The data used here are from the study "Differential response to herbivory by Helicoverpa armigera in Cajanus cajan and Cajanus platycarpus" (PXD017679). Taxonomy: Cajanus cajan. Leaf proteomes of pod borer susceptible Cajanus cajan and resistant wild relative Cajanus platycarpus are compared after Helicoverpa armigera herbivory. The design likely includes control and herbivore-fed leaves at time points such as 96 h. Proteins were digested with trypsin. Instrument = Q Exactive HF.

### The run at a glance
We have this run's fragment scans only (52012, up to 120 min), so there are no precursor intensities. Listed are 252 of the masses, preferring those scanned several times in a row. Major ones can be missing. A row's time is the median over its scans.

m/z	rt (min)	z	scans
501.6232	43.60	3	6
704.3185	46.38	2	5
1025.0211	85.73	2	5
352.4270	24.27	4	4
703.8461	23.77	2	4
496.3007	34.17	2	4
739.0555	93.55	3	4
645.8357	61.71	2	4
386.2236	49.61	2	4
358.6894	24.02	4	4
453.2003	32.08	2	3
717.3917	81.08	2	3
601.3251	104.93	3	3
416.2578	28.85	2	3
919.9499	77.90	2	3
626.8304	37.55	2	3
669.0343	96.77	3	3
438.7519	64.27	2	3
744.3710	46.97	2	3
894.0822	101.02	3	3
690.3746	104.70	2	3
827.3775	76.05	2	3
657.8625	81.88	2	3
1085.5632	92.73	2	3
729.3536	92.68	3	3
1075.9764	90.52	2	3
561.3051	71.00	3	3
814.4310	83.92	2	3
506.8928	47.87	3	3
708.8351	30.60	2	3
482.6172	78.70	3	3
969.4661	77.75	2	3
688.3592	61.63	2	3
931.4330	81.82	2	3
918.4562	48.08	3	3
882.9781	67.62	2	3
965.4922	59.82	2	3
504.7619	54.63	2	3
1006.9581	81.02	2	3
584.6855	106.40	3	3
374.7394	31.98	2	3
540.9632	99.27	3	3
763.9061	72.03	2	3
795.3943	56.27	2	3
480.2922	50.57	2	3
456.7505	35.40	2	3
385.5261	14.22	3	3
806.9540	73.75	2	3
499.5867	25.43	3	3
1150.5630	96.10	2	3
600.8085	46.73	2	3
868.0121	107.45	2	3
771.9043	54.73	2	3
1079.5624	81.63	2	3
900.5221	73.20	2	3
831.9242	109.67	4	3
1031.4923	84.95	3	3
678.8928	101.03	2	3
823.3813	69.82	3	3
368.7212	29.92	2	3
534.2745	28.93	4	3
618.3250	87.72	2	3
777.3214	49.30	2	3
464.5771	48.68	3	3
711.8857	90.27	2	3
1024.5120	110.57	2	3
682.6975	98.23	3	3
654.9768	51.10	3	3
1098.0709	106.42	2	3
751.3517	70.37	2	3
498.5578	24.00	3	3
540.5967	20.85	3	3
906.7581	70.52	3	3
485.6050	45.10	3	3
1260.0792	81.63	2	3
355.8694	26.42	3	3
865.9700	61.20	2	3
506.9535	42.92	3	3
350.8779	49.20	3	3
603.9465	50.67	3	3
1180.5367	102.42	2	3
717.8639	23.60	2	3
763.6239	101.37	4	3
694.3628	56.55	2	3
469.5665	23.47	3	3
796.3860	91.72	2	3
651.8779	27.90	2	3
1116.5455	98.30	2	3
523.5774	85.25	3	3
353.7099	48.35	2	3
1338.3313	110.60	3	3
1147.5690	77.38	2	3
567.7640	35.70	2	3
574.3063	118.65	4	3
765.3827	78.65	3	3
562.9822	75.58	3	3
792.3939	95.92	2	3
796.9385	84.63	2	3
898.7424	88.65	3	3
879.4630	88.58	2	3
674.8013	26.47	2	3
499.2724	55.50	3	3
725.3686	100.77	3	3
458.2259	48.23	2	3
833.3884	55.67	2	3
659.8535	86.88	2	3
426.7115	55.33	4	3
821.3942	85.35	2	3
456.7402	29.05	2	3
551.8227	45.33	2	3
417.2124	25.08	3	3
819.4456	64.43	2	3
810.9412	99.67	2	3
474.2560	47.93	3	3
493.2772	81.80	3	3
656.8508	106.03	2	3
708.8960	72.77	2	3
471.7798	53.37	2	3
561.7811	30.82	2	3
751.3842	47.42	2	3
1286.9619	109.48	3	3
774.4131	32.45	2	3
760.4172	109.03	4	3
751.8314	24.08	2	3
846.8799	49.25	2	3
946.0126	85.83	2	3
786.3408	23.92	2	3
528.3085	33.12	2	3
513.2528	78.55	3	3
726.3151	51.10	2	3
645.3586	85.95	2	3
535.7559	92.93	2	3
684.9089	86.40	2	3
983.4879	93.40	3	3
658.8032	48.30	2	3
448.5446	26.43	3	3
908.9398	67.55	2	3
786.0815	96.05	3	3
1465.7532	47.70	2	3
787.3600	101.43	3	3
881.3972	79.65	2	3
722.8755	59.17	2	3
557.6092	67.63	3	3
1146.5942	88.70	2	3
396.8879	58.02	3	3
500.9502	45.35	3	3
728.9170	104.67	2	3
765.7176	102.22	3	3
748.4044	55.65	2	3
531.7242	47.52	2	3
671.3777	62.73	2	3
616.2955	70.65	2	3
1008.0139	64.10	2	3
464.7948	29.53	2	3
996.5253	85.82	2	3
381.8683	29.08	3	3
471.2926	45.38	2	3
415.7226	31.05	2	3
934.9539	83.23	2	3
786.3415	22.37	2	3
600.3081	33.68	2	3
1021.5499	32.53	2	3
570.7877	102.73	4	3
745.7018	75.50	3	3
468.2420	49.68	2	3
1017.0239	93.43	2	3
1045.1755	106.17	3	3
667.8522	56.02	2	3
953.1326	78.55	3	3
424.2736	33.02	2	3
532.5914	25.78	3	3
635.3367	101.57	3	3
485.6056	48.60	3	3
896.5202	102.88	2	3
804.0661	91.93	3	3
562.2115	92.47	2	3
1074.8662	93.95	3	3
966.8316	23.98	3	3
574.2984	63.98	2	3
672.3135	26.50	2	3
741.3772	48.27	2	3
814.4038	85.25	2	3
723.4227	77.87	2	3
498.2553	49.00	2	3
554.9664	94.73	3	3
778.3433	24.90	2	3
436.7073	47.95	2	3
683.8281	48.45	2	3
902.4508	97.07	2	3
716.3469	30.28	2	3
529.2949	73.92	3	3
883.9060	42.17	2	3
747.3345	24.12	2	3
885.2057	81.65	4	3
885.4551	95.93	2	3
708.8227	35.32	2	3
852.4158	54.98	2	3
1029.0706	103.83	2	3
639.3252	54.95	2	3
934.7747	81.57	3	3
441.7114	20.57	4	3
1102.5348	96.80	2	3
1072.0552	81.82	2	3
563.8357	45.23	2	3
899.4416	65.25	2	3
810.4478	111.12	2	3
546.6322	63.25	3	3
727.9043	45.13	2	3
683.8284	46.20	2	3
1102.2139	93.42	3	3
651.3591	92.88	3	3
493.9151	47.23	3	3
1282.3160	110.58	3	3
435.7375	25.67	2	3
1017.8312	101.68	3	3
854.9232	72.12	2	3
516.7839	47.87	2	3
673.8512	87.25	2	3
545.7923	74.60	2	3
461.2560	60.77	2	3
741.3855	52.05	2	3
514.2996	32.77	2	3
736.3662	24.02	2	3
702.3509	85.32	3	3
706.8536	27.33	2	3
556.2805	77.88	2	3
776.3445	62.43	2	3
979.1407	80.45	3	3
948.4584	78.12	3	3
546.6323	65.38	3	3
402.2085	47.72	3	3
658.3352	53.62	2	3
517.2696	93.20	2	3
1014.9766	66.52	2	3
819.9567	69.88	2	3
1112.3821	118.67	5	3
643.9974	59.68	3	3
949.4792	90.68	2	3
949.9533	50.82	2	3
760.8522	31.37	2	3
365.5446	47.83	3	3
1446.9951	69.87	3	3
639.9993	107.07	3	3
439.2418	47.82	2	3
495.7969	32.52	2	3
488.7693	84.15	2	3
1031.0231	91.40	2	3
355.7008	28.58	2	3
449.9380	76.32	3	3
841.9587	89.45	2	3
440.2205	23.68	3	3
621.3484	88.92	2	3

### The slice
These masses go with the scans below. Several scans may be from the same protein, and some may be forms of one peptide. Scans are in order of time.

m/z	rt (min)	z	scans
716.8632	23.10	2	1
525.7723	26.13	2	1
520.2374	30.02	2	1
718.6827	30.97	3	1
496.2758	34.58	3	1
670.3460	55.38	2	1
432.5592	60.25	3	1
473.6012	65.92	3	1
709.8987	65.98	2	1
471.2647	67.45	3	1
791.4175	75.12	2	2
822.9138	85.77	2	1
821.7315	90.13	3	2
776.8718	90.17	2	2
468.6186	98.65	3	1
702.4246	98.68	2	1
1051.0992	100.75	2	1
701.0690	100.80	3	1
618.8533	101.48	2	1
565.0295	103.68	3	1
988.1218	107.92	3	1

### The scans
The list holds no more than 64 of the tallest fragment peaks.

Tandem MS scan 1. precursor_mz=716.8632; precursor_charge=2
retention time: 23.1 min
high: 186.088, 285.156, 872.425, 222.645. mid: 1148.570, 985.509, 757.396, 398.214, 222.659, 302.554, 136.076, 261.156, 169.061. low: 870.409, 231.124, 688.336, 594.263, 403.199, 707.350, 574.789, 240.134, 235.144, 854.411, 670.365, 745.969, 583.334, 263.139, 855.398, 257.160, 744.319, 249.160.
Suggested sequence: ANVYLDSSGKHNK
Probability: 0.99
Alternatives: none in contention
From: ACT domain-containing protein ACR (KK1_027807, A0A151S6M1)
Explained peaks: 261.156: y2, 398.214: y3, 583.334: y5, 670.365: y6, 757.396: y7, 872.425: y8, 985.509: y9, 1148.570: y10, 574.789: y10^2+, 186.088: b2, 285.156: b3, 854.411: y8-H2O, 855.398: y8-NH3, 169.061: b2-NH3, 257.160: a3, 235.144: int VY-CO, 263.139: int VY, 136.076: immonium Y

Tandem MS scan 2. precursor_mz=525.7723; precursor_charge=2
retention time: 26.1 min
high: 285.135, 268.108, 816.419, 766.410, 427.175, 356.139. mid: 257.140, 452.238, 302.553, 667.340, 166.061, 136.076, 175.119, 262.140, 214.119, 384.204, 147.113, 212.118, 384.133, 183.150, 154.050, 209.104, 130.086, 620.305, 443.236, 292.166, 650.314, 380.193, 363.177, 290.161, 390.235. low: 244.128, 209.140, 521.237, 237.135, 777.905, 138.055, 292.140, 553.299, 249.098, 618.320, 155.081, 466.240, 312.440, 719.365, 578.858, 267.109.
Suggested sequence: FHVNYKDK
Probability: 0.99
Alternatives: none in contention
From: ACT domain-containing protein ACR (KK1_027807, A0A151S6M1)
Explained peaks: 147.113: y1, 262.140: y2, 390.235: y3, 553.299: y4, 667.340: y5, 766.410: y6, 452.238: y7^2+, 285.135: b2, 384.204: b3, 130.086: y1-NH3, 244.128: y2-H2O, 650.314: y5-NH3, 443.236: y7-H2O^2+, 257.140: a2, 209.140: int HV-CO, 214.119: int VN, 237.135: int HV, 292.166: int YK, 521.237: int NYKD, 136.076: immonium Y

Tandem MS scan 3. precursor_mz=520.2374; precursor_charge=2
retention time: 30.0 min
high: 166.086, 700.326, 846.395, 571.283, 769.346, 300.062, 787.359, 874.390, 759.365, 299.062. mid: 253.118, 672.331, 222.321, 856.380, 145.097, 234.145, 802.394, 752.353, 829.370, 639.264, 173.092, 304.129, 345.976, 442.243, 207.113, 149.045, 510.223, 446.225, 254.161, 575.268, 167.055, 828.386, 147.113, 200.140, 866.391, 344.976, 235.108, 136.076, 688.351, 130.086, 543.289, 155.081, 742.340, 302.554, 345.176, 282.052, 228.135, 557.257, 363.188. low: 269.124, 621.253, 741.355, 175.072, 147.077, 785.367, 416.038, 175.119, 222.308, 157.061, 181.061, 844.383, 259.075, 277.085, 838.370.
Suggested sequence: RPSTEESSF
Probability: 0.99
Alternatives: none in contention
From: ACT domain-containing protein ACR (KK1_027807, A0A151S6M1)
Explained peaks: 166.086: y1, 253.118: y2, 254.161: b2, 442.243: b4, 571.283: b5, 700.326: b6, 787.359: b7, 874.390: b8, 235.108: y2-H2O, 769.346: b7-H2O, 856.380: b8-H2O, 543.289: a5, 672.331: a6, 759.365: a7, 846.395: a8

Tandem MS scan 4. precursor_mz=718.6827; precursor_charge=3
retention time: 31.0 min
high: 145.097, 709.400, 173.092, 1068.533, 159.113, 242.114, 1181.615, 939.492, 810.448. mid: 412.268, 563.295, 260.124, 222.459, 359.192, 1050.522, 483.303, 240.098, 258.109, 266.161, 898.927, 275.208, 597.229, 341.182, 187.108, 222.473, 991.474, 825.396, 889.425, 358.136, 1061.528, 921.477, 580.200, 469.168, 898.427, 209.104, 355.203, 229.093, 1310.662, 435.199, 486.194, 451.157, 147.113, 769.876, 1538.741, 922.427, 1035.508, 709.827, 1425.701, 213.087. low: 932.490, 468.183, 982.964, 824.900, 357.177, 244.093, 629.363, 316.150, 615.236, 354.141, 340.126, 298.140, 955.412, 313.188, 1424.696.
Suggested sequence: unidentified

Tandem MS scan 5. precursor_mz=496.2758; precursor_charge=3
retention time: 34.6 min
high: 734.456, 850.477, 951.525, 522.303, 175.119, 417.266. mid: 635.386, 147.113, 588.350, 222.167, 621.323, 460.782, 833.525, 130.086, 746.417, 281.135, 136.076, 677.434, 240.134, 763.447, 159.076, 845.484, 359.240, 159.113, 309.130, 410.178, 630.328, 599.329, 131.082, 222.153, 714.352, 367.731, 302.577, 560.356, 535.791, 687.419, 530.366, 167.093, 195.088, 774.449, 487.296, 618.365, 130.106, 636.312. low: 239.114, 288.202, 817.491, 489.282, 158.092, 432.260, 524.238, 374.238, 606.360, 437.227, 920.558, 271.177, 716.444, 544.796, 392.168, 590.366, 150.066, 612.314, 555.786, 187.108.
Suggested sequence: VKGGGHTSQIYAIR
Probability: 0.99
Alternatives: none in contention
From: 40S ribosomal protein S16 (KK1_015987, A0A151T364)
Explained peaks: 175.119: y1, 288.202: y2, 359.240: y3, 522.303: y4, 635.386: y5, 763.447: y6, 850.477: y7, 951.525: y8, 544.796: y9^2+, 630.328: y12^2+, 158.092: y1-NH3, 271.177: y2-NH3, 618.365: y5-NH3, 746.417: y6-NH3, 535.791: y9-H2O^2+, 621.323: y12-H2O^2+, 555.786: b11-H2O^2+, 309.130: int GGGH, 136.076: immonium Y
Apparently also in the isolation window: ASVGFKVGVK, charge 2, m/z 496.30; its peaks: 147.113: y1, 159.076: b2, 530.366: y5, 677.434: y6, 734.456: y7, 833.525: y8, 845.484: b9, 920.558: y9

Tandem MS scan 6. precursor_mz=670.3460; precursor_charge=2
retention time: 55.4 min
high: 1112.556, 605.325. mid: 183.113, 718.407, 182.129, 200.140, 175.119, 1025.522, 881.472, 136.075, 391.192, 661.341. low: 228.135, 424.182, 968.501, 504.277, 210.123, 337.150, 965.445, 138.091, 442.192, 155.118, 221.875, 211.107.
Suggested sequence: QVSGSYITLSER
Probability: 0.99
Alternatives: none in contention
From: Methyltransferase type 11 domain-containing protein (KK1_019836, A0A151U8K6)
Explained peaks: 175.119: y1, 391.192: y3, 504.277: y4, 605.325: y5, 718.407: y6, 881.472: y7, 968.501: y8, 1025.522: y9, 1112.556: y10, 228.135: b2, 210.123: b2-H2O, 211.107: b2-NH3, 442.192: b5-NH3, 200.140: a2, 661.341: p-H2O^2+, 136.075: immonium Y

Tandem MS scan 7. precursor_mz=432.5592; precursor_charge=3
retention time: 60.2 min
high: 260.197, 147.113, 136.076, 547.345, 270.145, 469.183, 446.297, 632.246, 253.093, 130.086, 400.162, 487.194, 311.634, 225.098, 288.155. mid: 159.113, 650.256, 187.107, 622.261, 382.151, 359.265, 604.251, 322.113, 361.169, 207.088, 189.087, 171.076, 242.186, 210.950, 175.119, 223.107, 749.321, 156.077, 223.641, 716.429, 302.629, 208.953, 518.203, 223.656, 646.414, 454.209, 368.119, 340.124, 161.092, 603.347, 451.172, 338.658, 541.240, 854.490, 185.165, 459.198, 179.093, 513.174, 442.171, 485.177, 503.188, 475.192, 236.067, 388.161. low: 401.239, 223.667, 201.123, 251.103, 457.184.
Suggested sequence: FDHSYVTSVLK
Probability: 0.99
Alternatives: none in contention
From: Amidohydrolase-related domain-containing protein (KK1_027414, A0A151S7E0)
Explained peaks: 147.113: y1, 260.197: y2, 359.265: y3, 446.297: y4, 547.345: y5, 646.414: y6, 400.162: b3, 487.194: b4, 650.256: b5, 749.321: b6, 130.086: y1-NH3, 242.186: y2-H2O, 382.151: b3-H2O, 469.183: b4-H2O, 632.246: b5-H2O, 459.198: a4, 622.261: a5, 159.113: int SV-CO, 161.092: int TS-CO, 171.076: int TS-H2O, 187.107: int SV, 189.087: int TS, 201.123: int VT, 207.088: int HS-H2O, 223.107: int SY-CO, 225.098: int HS, 251.103: int SY, 253.093: int DH, 270.145: int VTS-H2O, 288.155: int VTS, 322.113: int DHS-H2O, 340.124: int DHS, 388.161: int HSY, 401.239: int TSVL, 503.188: int DHSY, 136.076: immonium Y

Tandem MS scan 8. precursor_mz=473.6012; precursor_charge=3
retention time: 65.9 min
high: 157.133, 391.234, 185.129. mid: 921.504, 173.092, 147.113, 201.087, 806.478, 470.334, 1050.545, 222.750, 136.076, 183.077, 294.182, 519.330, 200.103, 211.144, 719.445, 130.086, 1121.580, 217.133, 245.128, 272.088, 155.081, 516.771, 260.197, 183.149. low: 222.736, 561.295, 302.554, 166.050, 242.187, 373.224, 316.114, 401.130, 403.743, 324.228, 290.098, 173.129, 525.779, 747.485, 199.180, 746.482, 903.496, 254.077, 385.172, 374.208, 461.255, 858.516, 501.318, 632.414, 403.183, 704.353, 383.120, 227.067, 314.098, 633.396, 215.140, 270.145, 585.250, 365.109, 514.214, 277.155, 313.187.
Suggested sequence: ALLAEDSSLKPFK
Probability: 0.99
Alternatives: none in contention
From: Uncharacterized protein (KK1_025271, A0A151SDH2)
Explained peaks: 147.113: y1, 294.182: y2, 391.234: y3, 519.330: y4, 632.414: y5, 719.445: y6, 806.478: y7, 403.743: y7^2+, 921.504: y8, 461.255: y8^2+, 1050.545: y9, 525.779: y9^2+, 1121.580: y10, 561.295: y10^2+, 185.129: b2, 130.086: y1-NH3, 277.155: y2-NH3, 373.224: y3-H2O, 374.208: y3-NH3, 501.318: y4-H2O, 903.496: y8-H2O, 516.771: y9-H2O^2+, 157.133: a2, 173.092: int AE-CO, 183.077: int AE-H2O, 201.087: int AE, 217.133: int PF-CO, 242.187: int LK, 245.128: int PF, 272.088: int DSS-H2O, 290.098: int DSS, 316.114: int AED, 403.183: int DSSL
Apparently also in the isolation window: AQLYPIIK, charge 2, m/z 473.29; its peaks: 200.103: b2, 260.197: y2, 313.187: b3, 470.334: y4, 633.396: y5, 746.482: y6

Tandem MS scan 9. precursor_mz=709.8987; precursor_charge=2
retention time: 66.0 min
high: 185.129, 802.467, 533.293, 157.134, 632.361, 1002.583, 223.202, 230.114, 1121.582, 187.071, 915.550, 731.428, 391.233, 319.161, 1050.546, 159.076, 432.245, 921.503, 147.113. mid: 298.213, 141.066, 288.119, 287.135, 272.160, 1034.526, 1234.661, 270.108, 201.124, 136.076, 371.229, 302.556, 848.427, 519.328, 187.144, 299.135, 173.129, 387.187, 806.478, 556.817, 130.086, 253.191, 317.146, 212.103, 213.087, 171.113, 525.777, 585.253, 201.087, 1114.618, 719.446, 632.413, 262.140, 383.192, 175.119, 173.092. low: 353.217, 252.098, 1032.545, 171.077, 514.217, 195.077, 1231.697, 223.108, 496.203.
Same neutral mass as scan 8, at another charge and at about the same time. Shared peaks include that scan's y4, y5, y6, y7, y8, y9, y9^2+ and y10.
Suggested sequence: ALLAEDSSLKPFK
Probability: 0.99
Alternatives: none in contention
From: Uncharacterized protein (KK1_025271, A0A151SDH2)
Explained peaks: 147.113: y1, 391.233: y3, 519.328: y4, 632.413: y5, 719.446: y6, 806.478: y7, 921.503: y8, 1050.546: y9, 525.777: y9^2+, 1121.582: y10, 1234.661: y11, 185.129: b2, 298.213: b3, 130.086: y1-NH3, 1032.545: y9-H2O, 157.134: a2
Apparently also in the isolation window: GETQSLAVVTLGDK, charge 2, m/z 709.38; its peaks: 187.071: b2, 262.140: y2, 288.119: b3, 319.161: y3, 432.245: y4, 533.293: y5, 632.361: y6, 731.428: y7, 802.467: y8, 915.550: y9, 1002.583: y10, 1231.697: y12

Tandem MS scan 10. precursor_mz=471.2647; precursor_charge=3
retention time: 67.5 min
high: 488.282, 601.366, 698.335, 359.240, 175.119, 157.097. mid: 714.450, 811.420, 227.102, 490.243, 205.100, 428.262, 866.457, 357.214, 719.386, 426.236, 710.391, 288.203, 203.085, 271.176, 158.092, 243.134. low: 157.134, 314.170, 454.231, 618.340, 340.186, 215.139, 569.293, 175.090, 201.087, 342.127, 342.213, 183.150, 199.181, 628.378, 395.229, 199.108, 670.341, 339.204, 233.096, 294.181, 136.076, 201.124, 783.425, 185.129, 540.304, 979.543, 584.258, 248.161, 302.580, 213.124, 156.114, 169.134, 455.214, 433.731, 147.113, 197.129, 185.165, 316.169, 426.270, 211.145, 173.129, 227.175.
Suggested sequence: KVEDPELLEAIR
Probability: 0.99
Alternatives: none in contention
From: ACT domain-containing protein ACR (KK1_027807, A0A151S6M1)
Explained peaks: 175.119: y1, 288.203: y2, 359.240: y3, 488.282: y4, 601.366: y5, 714.450: y6, 357.214: b3, 569.293: b5, 698.335: b6, 811.420: b7, 158.092: y1-NH3, 271.176: y2-NH3, 342.213: y3-NH3, 211.145: b2-NH3, 339.204: b3-H2O, 340.186: b3-NH3, 454.231: b4-H2O, 455.214: b4-NH3, 670.341: a6, 783.425: a7, 157.134: int AI-CO, 185.129: int AI, 199.108: int PE-CO, 199.181: int LL-CO, 201.087: int EA, 215.139: int EL-CO, 227.102: int PE, 227.175: int LL, 243.134: int EL, 314.170: int LEA, 342.127: int EDP
Apparently also in the isolation window: TMAMIFTKPSMR, charge 3, m/z 471.91; its peaks: 233.096: b2, 490.243: y4, 618.340: y5, 719.386: y6, 866.457: y7, 979.543: y8

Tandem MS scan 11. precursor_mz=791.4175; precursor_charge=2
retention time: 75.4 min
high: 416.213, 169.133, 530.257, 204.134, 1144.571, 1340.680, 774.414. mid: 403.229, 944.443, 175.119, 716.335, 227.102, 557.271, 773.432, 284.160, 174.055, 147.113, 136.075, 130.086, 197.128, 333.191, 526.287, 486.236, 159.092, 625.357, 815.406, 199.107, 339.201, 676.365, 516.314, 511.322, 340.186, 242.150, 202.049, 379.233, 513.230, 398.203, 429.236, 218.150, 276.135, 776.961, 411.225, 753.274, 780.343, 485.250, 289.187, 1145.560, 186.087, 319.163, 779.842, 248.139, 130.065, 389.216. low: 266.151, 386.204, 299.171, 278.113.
Suggested sequence: no reliable match

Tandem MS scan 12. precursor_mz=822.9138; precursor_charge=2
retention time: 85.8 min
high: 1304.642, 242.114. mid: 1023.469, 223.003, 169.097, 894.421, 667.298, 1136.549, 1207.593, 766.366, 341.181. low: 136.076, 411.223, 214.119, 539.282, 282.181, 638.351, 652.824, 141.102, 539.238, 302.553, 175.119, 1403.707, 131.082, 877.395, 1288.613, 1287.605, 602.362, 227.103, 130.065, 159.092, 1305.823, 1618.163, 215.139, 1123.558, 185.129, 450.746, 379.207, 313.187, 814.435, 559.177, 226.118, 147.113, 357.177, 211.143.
Suggested sequence: [Acetyl]-AQVPAIEQVQC[Carbamidomethyl]FGR
Probability: 0.99
Alternatives: none in contention
From: 40S ribosomal protein S16 (KK1_015987, A0A151T364)
Explained peaks: 175.119: y1, 379.207: y3, 539.238: y4, 667.298: y5, 766.366: y6, 894.421: y7, 1023.469: y8, 1136.549: y9, 1207.593: y10, 1304.642: y11, 652.824: y11^2+, 1403.707: y12, 242.114: b2, 341.181: b3, 877.395: y7-NH3, 1287.605: y11-NH3, 214.119: a2, 313.187: a3, 141.102: int PA-CO, 169.097: int PA, 185.129: int AI, 282.181: int PAI, 357.177: int EQV, 411.223: int PAIE, 539.282: int PAIEQ, 638.351: int PAIEQV, 1288.613: y11-NH3 isotope

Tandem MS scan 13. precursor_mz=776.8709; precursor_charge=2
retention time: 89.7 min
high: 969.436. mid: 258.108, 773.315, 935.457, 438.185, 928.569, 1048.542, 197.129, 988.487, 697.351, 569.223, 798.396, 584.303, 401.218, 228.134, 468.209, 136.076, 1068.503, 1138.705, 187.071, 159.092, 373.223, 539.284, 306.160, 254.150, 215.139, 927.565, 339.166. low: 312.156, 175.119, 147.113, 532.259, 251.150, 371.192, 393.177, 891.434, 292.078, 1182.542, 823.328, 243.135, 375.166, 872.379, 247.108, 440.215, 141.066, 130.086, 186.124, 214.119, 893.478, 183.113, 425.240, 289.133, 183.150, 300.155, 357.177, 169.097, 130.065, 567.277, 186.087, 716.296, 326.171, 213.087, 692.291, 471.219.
Suggested sequence: AGELNVPVGFMC[Carbamidomethyl]MK
Probability: 0.99
Alternatives: none in contention
From: Amidohydrolase-related domain-containing protein (KK1_027414, A0A151S7E0)
Explained peaks: 147.113: y1, 438.185: y3, 569.223: y4, 716.296: y5, 773.315: y6, 872.379: y7, 969.436: y8, 1068.503: y9, 1182.542: y10, 258.108: b3, 371.192: b4, 584.303: b6, 130.086: y1-NH3, 468.209: b5-NH3, 567.277: b6-NH3, 186.124: int NV-CO, 187.071: int GE, 197.129: int VP, 214.119: int NV, 215.139: int EL-CO, 228.134: int LN, 243.135: int EL, 254.150: int PVG, 292.078: int MC[Carbamidomethyl], 300.155: int GEL, 339.166: int ELN-H2O, 357.177: int ELN, 401.218: int PVGF, 532.259: int PVGFM, 692.291: int PVGFMC[Carbamidomethyl]

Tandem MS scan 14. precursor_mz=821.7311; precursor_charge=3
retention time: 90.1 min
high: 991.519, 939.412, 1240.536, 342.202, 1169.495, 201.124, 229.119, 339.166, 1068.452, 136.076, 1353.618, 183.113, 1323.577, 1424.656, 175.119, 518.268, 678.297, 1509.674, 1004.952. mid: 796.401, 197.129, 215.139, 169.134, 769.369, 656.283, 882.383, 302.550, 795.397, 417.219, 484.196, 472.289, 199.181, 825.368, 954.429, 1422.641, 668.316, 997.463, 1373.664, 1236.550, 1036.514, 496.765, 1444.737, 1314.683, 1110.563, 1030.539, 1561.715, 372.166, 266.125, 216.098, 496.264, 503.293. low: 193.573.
Suggested sequence: IDIITASMGHALATEGGFC[Carbamidomethyl]TGNAR
Probability: 0.99
Alternatives: none in contention
From: serine C-palmitoyltransferase (KK1_030003, A0A151S0G5)
Explained peaks: 175.119: y1, 417.219: y4, 518.268: y5, 678.297: y6, 825.368: y7, 882.383: y8, 939.412: y9, 1068.452: y10, 1169.495: y11, 1240.536: y12, 1353.618: y13, 1424.656: y14, 1561.715: y15, 954.429: y19^2+, 1004.952: y20^2+, 229.119: b2, 342.202: b3, 1110.563: b11, 668.316: y13-H2O^2+, 201.124: a2, 197.129: int IT-H2O, 215.139: int IT, 266.125: int GHA

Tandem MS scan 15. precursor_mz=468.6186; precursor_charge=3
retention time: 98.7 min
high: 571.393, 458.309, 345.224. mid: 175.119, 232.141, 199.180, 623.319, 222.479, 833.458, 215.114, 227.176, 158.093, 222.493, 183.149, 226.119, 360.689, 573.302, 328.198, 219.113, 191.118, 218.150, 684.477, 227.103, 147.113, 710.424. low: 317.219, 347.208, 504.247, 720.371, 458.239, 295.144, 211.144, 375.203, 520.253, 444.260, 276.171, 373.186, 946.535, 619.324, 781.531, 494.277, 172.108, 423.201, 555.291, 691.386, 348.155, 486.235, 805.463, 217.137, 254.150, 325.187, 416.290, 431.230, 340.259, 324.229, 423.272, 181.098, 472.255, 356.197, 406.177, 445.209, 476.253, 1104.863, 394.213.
Suggested sequence: FKAFEPILLLGR
Probability: 0.99
Alternatives: none in contention
From: 40S ribosomal protein S16 (KK1_015987, A0A151T364)
Explained peaks: 175.119: y1, 232.141: y2, 345.224: y3, 458.309: y4, 571.393: y5, 684.477: y6, 781.531: y7, 276.171: b2, 347.208: b3, 494.277: b4, 623.319: b5, 720.371: b6, 360.689: b6^2+, 833.458: b7, 946.535: b8, 158.093: y1-NH3, 215.114: y2-NH3, 328.198: y3-NH3, 805.463: a7, 183.149: int PI-CO, 191.118: int AF-CO, 199.180: int IL-CO, 211.144: int PI, 219.113: int AF, 227.103: int EP, 227.176: int IL, 324.229: int PIL, 340.259: int ILL, 348.155: int AFE, 445.209: int AFEP, 476.253: int KAFE

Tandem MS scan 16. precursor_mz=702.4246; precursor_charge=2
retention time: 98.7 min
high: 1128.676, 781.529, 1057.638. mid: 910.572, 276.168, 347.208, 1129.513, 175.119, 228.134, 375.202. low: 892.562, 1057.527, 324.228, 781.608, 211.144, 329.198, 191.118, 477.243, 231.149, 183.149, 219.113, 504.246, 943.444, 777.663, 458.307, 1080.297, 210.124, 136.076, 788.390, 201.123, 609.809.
The same neutral mass as scan 15, at another charge and at about the same time. The peaks in common include scan 15's b2, b3, y1, y4 and y7.
Suggested sequence: FKAFEPILLLGR
Probability: 0.99
Alternatives: none in contention
From: 40S ribosomal protein S16 (KK1_015987, A0A151T364)
Explained peaks: 175.119: y1, 458.307: y4, 781.529: y7, 910.572: y8, 1057.638: y9, 1128.676: y10, 276.168: b2, 347.208: b3, 892.562: y8-H2O, 329.198: b3-H2O, 183.149: int PI-CO, 191.118: int AF-CO, 211.144: int PI, 219.113: int AF, 324.228: int PIL

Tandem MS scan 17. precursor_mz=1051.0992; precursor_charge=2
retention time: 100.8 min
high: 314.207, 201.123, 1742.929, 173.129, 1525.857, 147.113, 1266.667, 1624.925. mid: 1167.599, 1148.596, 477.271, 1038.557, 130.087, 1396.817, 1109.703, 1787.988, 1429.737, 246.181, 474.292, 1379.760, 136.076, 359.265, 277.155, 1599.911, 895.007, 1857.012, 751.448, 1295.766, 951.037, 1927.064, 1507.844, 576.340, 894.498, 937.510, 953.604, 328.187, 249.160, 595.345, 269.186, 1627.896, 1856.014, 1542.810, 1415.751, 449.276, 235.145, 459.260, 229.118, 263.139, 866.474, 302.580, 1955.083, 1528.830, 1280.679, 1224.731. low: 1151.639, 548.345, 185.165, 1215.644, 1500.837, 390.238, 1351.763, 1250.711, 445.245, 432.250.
Suggested sequence: SLLYVETADRPGLLVDLVK
Probability: 0.99
Alternatives: none in contention
From: ACT domain-containing protein ACR (KK1_027807, A0A151S6M1)
Explained peaks: 147.113: y1, 246.181: y2, 359.265: y3, 474.292: y4, 953.604: y9, 1109.703: y10, 1224.731: y11, 1295.766: y12, 1396.817: y13, 1525.857: y14, 1624.925: y15, 1787.988: y16, 894.498: y16^2+, 951.037: y17^2+, 201.123: b2, 314.207: b3, 477.271: b4, 576.340: b5, 1148.596: b10, 1415.751: b13, 1528.830: b14, 1627.896: b15, 1742.929: b16, 1856.014: b17, 1955.083: b18, 130.087: y1-NH3, 1507.844: y14-H2O, 459.260: b4-H2O, 173.129: a2, 449.276: a4, 548.345: a5, 1500.837: a14, 1599.911: a15, 229.118: int VE, 235.145: int YV-CO, 249.160: int LY-CO, 263.139: int YV, 277.155: int LY, 328.187: int LVD, 390.238: int LLY, 595.345: int PGLLVD, 136.076: immonium Y, 895.007: y16^2+ isotope, 1857.012: b17 isotope

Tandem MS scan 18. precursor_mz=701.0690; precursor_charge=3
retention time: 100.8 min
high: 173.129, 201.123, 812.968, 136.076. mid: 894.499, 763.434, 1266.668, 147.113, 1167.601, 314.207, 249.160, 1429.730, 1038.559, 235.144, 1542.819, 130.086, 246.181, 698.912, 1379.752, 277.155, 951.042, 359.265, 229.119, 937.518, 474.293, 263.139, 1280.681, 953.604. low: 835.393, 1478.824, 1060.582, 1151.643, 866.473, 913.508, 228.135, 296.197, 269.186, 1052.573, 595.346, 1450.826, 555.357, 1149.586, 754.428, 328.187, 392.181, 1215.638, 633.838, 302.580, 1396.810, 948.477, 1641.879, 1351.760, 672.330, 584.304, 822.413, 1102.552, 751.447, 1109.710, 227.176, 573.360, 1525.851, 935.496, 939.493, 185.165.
The same neutral mass as scan 17, at another charge and at about the same time. Recurring here: scan 17's y3, y4, y9, y10, y13, y14, y16^2+ and y17^2+.
Suggested sequence: SLLYVETADRPGLLVDLVK
Probability: 0.99
Alternatives: none in contention
From: ACT domain-containing protein ACR (KK1_027807, A0A151S6M1)
Explained peaks: 147.113: y1, 246.181: y2, 359.265: y3, 474.293: y4, 573.360: y5, 953.604: y9, 1109.710: y10, 555.357: y10^2+, 1396.810: y13, 698.912: y13^2+, 1525.851: y14, 763.434: y14^2+, 812.968: y15^2+, 894.499: y16^2+, 951.042: y17^2+, 201.123: b2, 314.207: b3, 130.086: y1-NH3, 754.428: y14-H2O^2+, 296.197: b3-H2O, 173.129: a2, 227.176: int LL, 229.119: int VE, 235.144: int YV-CO, 249.160: int LY-CO, 263.139: int YV, 277.155: int LY, 328.187: int LVD, 392.181: int YVE, 595.346: int PGLLVD, 136.076: immonium Y

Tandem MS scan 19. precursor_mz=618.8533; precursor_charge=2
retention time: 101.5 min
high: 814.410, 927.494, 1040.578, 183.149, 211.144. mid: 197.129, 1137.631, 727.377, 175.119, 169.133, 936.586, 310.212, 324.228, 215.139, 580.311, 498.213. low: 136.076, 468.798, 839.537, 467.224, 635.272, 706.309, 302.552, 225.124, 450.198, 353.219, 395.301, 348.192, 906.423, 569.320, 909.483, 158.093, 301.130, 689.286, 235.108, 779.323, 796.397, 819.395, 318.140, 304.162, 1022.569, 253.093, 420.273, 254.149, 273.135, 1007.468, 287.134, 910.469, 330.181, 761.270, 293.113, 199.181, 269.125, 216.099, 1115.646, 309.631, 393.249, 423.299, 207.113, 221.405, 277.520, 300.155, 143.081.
Suggested sequence: VPLISFLYER
Probability: 0.99
Alternatives: none in contention
From: Methyltransferase type 11 domain-containing protein (KK1_019836, A0A151U8K6)
Explained peaks: 175.119: y1, 304.162: y2, 467.224: y3, 580.311: y4, 727.377: y5, 814.410: y6, 927.494: y7, 1040.578: y8, 1137.631: y9, 569.320: y9^2+, 197.129: b2, 310.212: b3, 423.299: b4, 158.093: y1-NH3, 287.134: y2-NH3, 450.198: y3-NH3, 796.397: y6-H2O, 909.483: y7-H2O, 910.469: y7-NH3, 1022.569: y8-H2O, 169.133: a2, 395.301: a4, 183.149: int PL-CO, 207.113: int SF-CO, 211.144: int PL, 235.108: int SF, 293.113: int YE, 324.228: int PLI, 330.181: int ISF-H2O, 348.192: int ISF, 136.076: immonium Y

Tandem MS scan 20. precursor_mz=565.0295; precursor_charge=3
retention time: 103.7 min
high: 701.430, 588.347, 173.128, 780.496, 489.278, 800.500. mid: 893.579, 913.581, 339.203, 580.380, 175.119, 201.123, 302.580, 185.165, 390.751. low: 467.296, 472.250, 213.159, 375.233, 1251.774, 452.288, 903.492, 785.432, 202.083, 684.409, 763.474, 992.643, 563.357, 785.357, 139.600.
Suggested sequence: SLIKPLQLVLVNSLR
Probability: 0.99
Alternatives: none in contention
From: ACT domain-containing protein ACR (KK1_027807, A0A151S6M1)
Explained peaks: 175.119: y1, 375.233: y3, 489.278: y4, 588.347: y5, 701.430: y6, 800.500: y7, 913.581: y8, 1251.774: y11, 201.123: b2, 780.496: b7, 390.751: b7^2+, 893.579: b8, 992.643: b9, 472.250: y4-NH3, 684.409: y6-NH3, 763.474: b7-NH3, 173.128: a2, 185.165: int LV-CO, 202.083: int NS, 213.159: int LV, 339.203: int PLQ, 452.288: int PLQL, 467.296: int KPLQ

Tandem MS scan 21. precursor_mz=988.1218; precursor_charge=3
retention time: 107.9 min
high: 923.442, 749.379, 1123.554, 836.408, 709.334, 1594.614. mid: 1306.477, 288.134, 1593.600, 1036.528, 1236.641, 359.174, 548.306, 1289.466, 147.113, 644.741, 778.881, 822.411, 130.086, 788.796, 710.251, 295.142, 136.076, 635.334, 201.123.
Suggested sequence: no confident match

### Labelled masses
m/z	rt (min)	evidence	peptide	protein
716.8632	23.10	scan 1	ANVYLDSSGKHNK	ACT domain-containing protein ACR (A0A151S6M1)
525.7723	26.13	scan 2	FHVNYKDK	ACT domain-containing protein ACR (A0A151S6M1)
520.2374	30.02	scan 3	RPSTEESSF	ACT domain-containing protein ACR (A0A151S6M1)
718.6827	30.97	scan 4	no label	-
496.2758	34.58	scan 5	VKGGGHTSQIYAIR	40S ribosomal protein S16 (A0A151T364)
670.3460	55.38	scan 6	QVSGSYITLSER	Methyltransferase type 11 domain-containing protein (A0A151U8K6)
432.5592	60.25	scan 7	FDHSYVTSVLK	Amidohydrolase-related domain-containing protein (A0A151S7E0)
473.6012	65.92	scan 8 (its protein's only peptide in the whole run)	ALLAEDSSLKPFK	Uncharacterized protein (A0A151SDH2) (rests on one peptide)
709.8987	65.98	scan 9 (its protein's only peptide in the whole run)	ALLAEDSSLKPFK	Uncharacterized protein (A0A151SDH2) (rests on one peptide)
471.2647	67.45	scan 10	KVEDPELLEAIR	ACT domain-containing protein ACR (A0A151S6M1)
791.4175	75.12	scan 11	no label	-
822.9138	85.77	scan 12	[Acetyl]-AQVPAIEQVQC[Carbamidomethyl]FGR	40S ribosomal protein S16 (A0A151T364)
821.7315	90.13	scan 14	IDIITASMGHALATEGGFC[Carbamidomethyl]TGNAR	serine C-palmitoyltransferase (A0A151S0G5)
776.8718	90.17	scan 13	AGELNVPVGFMC[Carbamidomethyl]MK	Amidohydrolase-related domain-containing protein (A0A151S7E0)
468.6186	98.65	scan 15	FKAFEPILLLGR	40S ribosomal protein S16 (A0A151T364)
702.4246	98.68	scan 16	FKAFEPILLLGR	40S ribosomal protein S16 (A0A151T364)
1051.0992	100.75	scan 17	SLLYVETADRPGLLVDLVK	ACT domain-containing protein ACR (A0A151S6M1)
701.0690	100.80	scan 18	SLLYVETADRPGLLVDLVK	ACT domain-containing protein ACR (A0A151S6M1)
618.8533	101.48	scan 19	VPLISFLYER	Methyltransferase type 11 domain-containing protein (A0A151U8K6)
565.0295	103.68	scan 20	SLIKPLQLVLVNSLR	ACT domain-containing protein ACR (A0A151S6M1)
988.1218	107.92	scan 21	no label	-

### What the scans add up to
- Scans 1, 2, 3, 10, 17, 18 and 20: 6 peptides of ACT domain-containing protein ACR (KK1_027807, A0A151S6M1). These scans cover residues 124-136, 147-158, 209-227, 252-274 and 279-287 of its 287 residues.
- Scans 5, 12, 15 and 16: 3 peptides of 40S ribosomal protein S16 (KK1_015987, A0A151T364). These scans cover residues 2-15, 49-60 and 72-85 of its 146 residues.
- Scans 6 and 19: 2 peptides of Methyltransferase type 11 domain-containing protein (KK1_019836, A0A151U8K6). These scans cover residues 95-104 and 264-275 of its 306 residues.
- Scans 7 and 13: 2 peptides of Amidohydrolase-related domain-containing protein (KK1_027414, A0A151S7E0). These scans cover residues 96-106 and 167-180 of its 326 residues.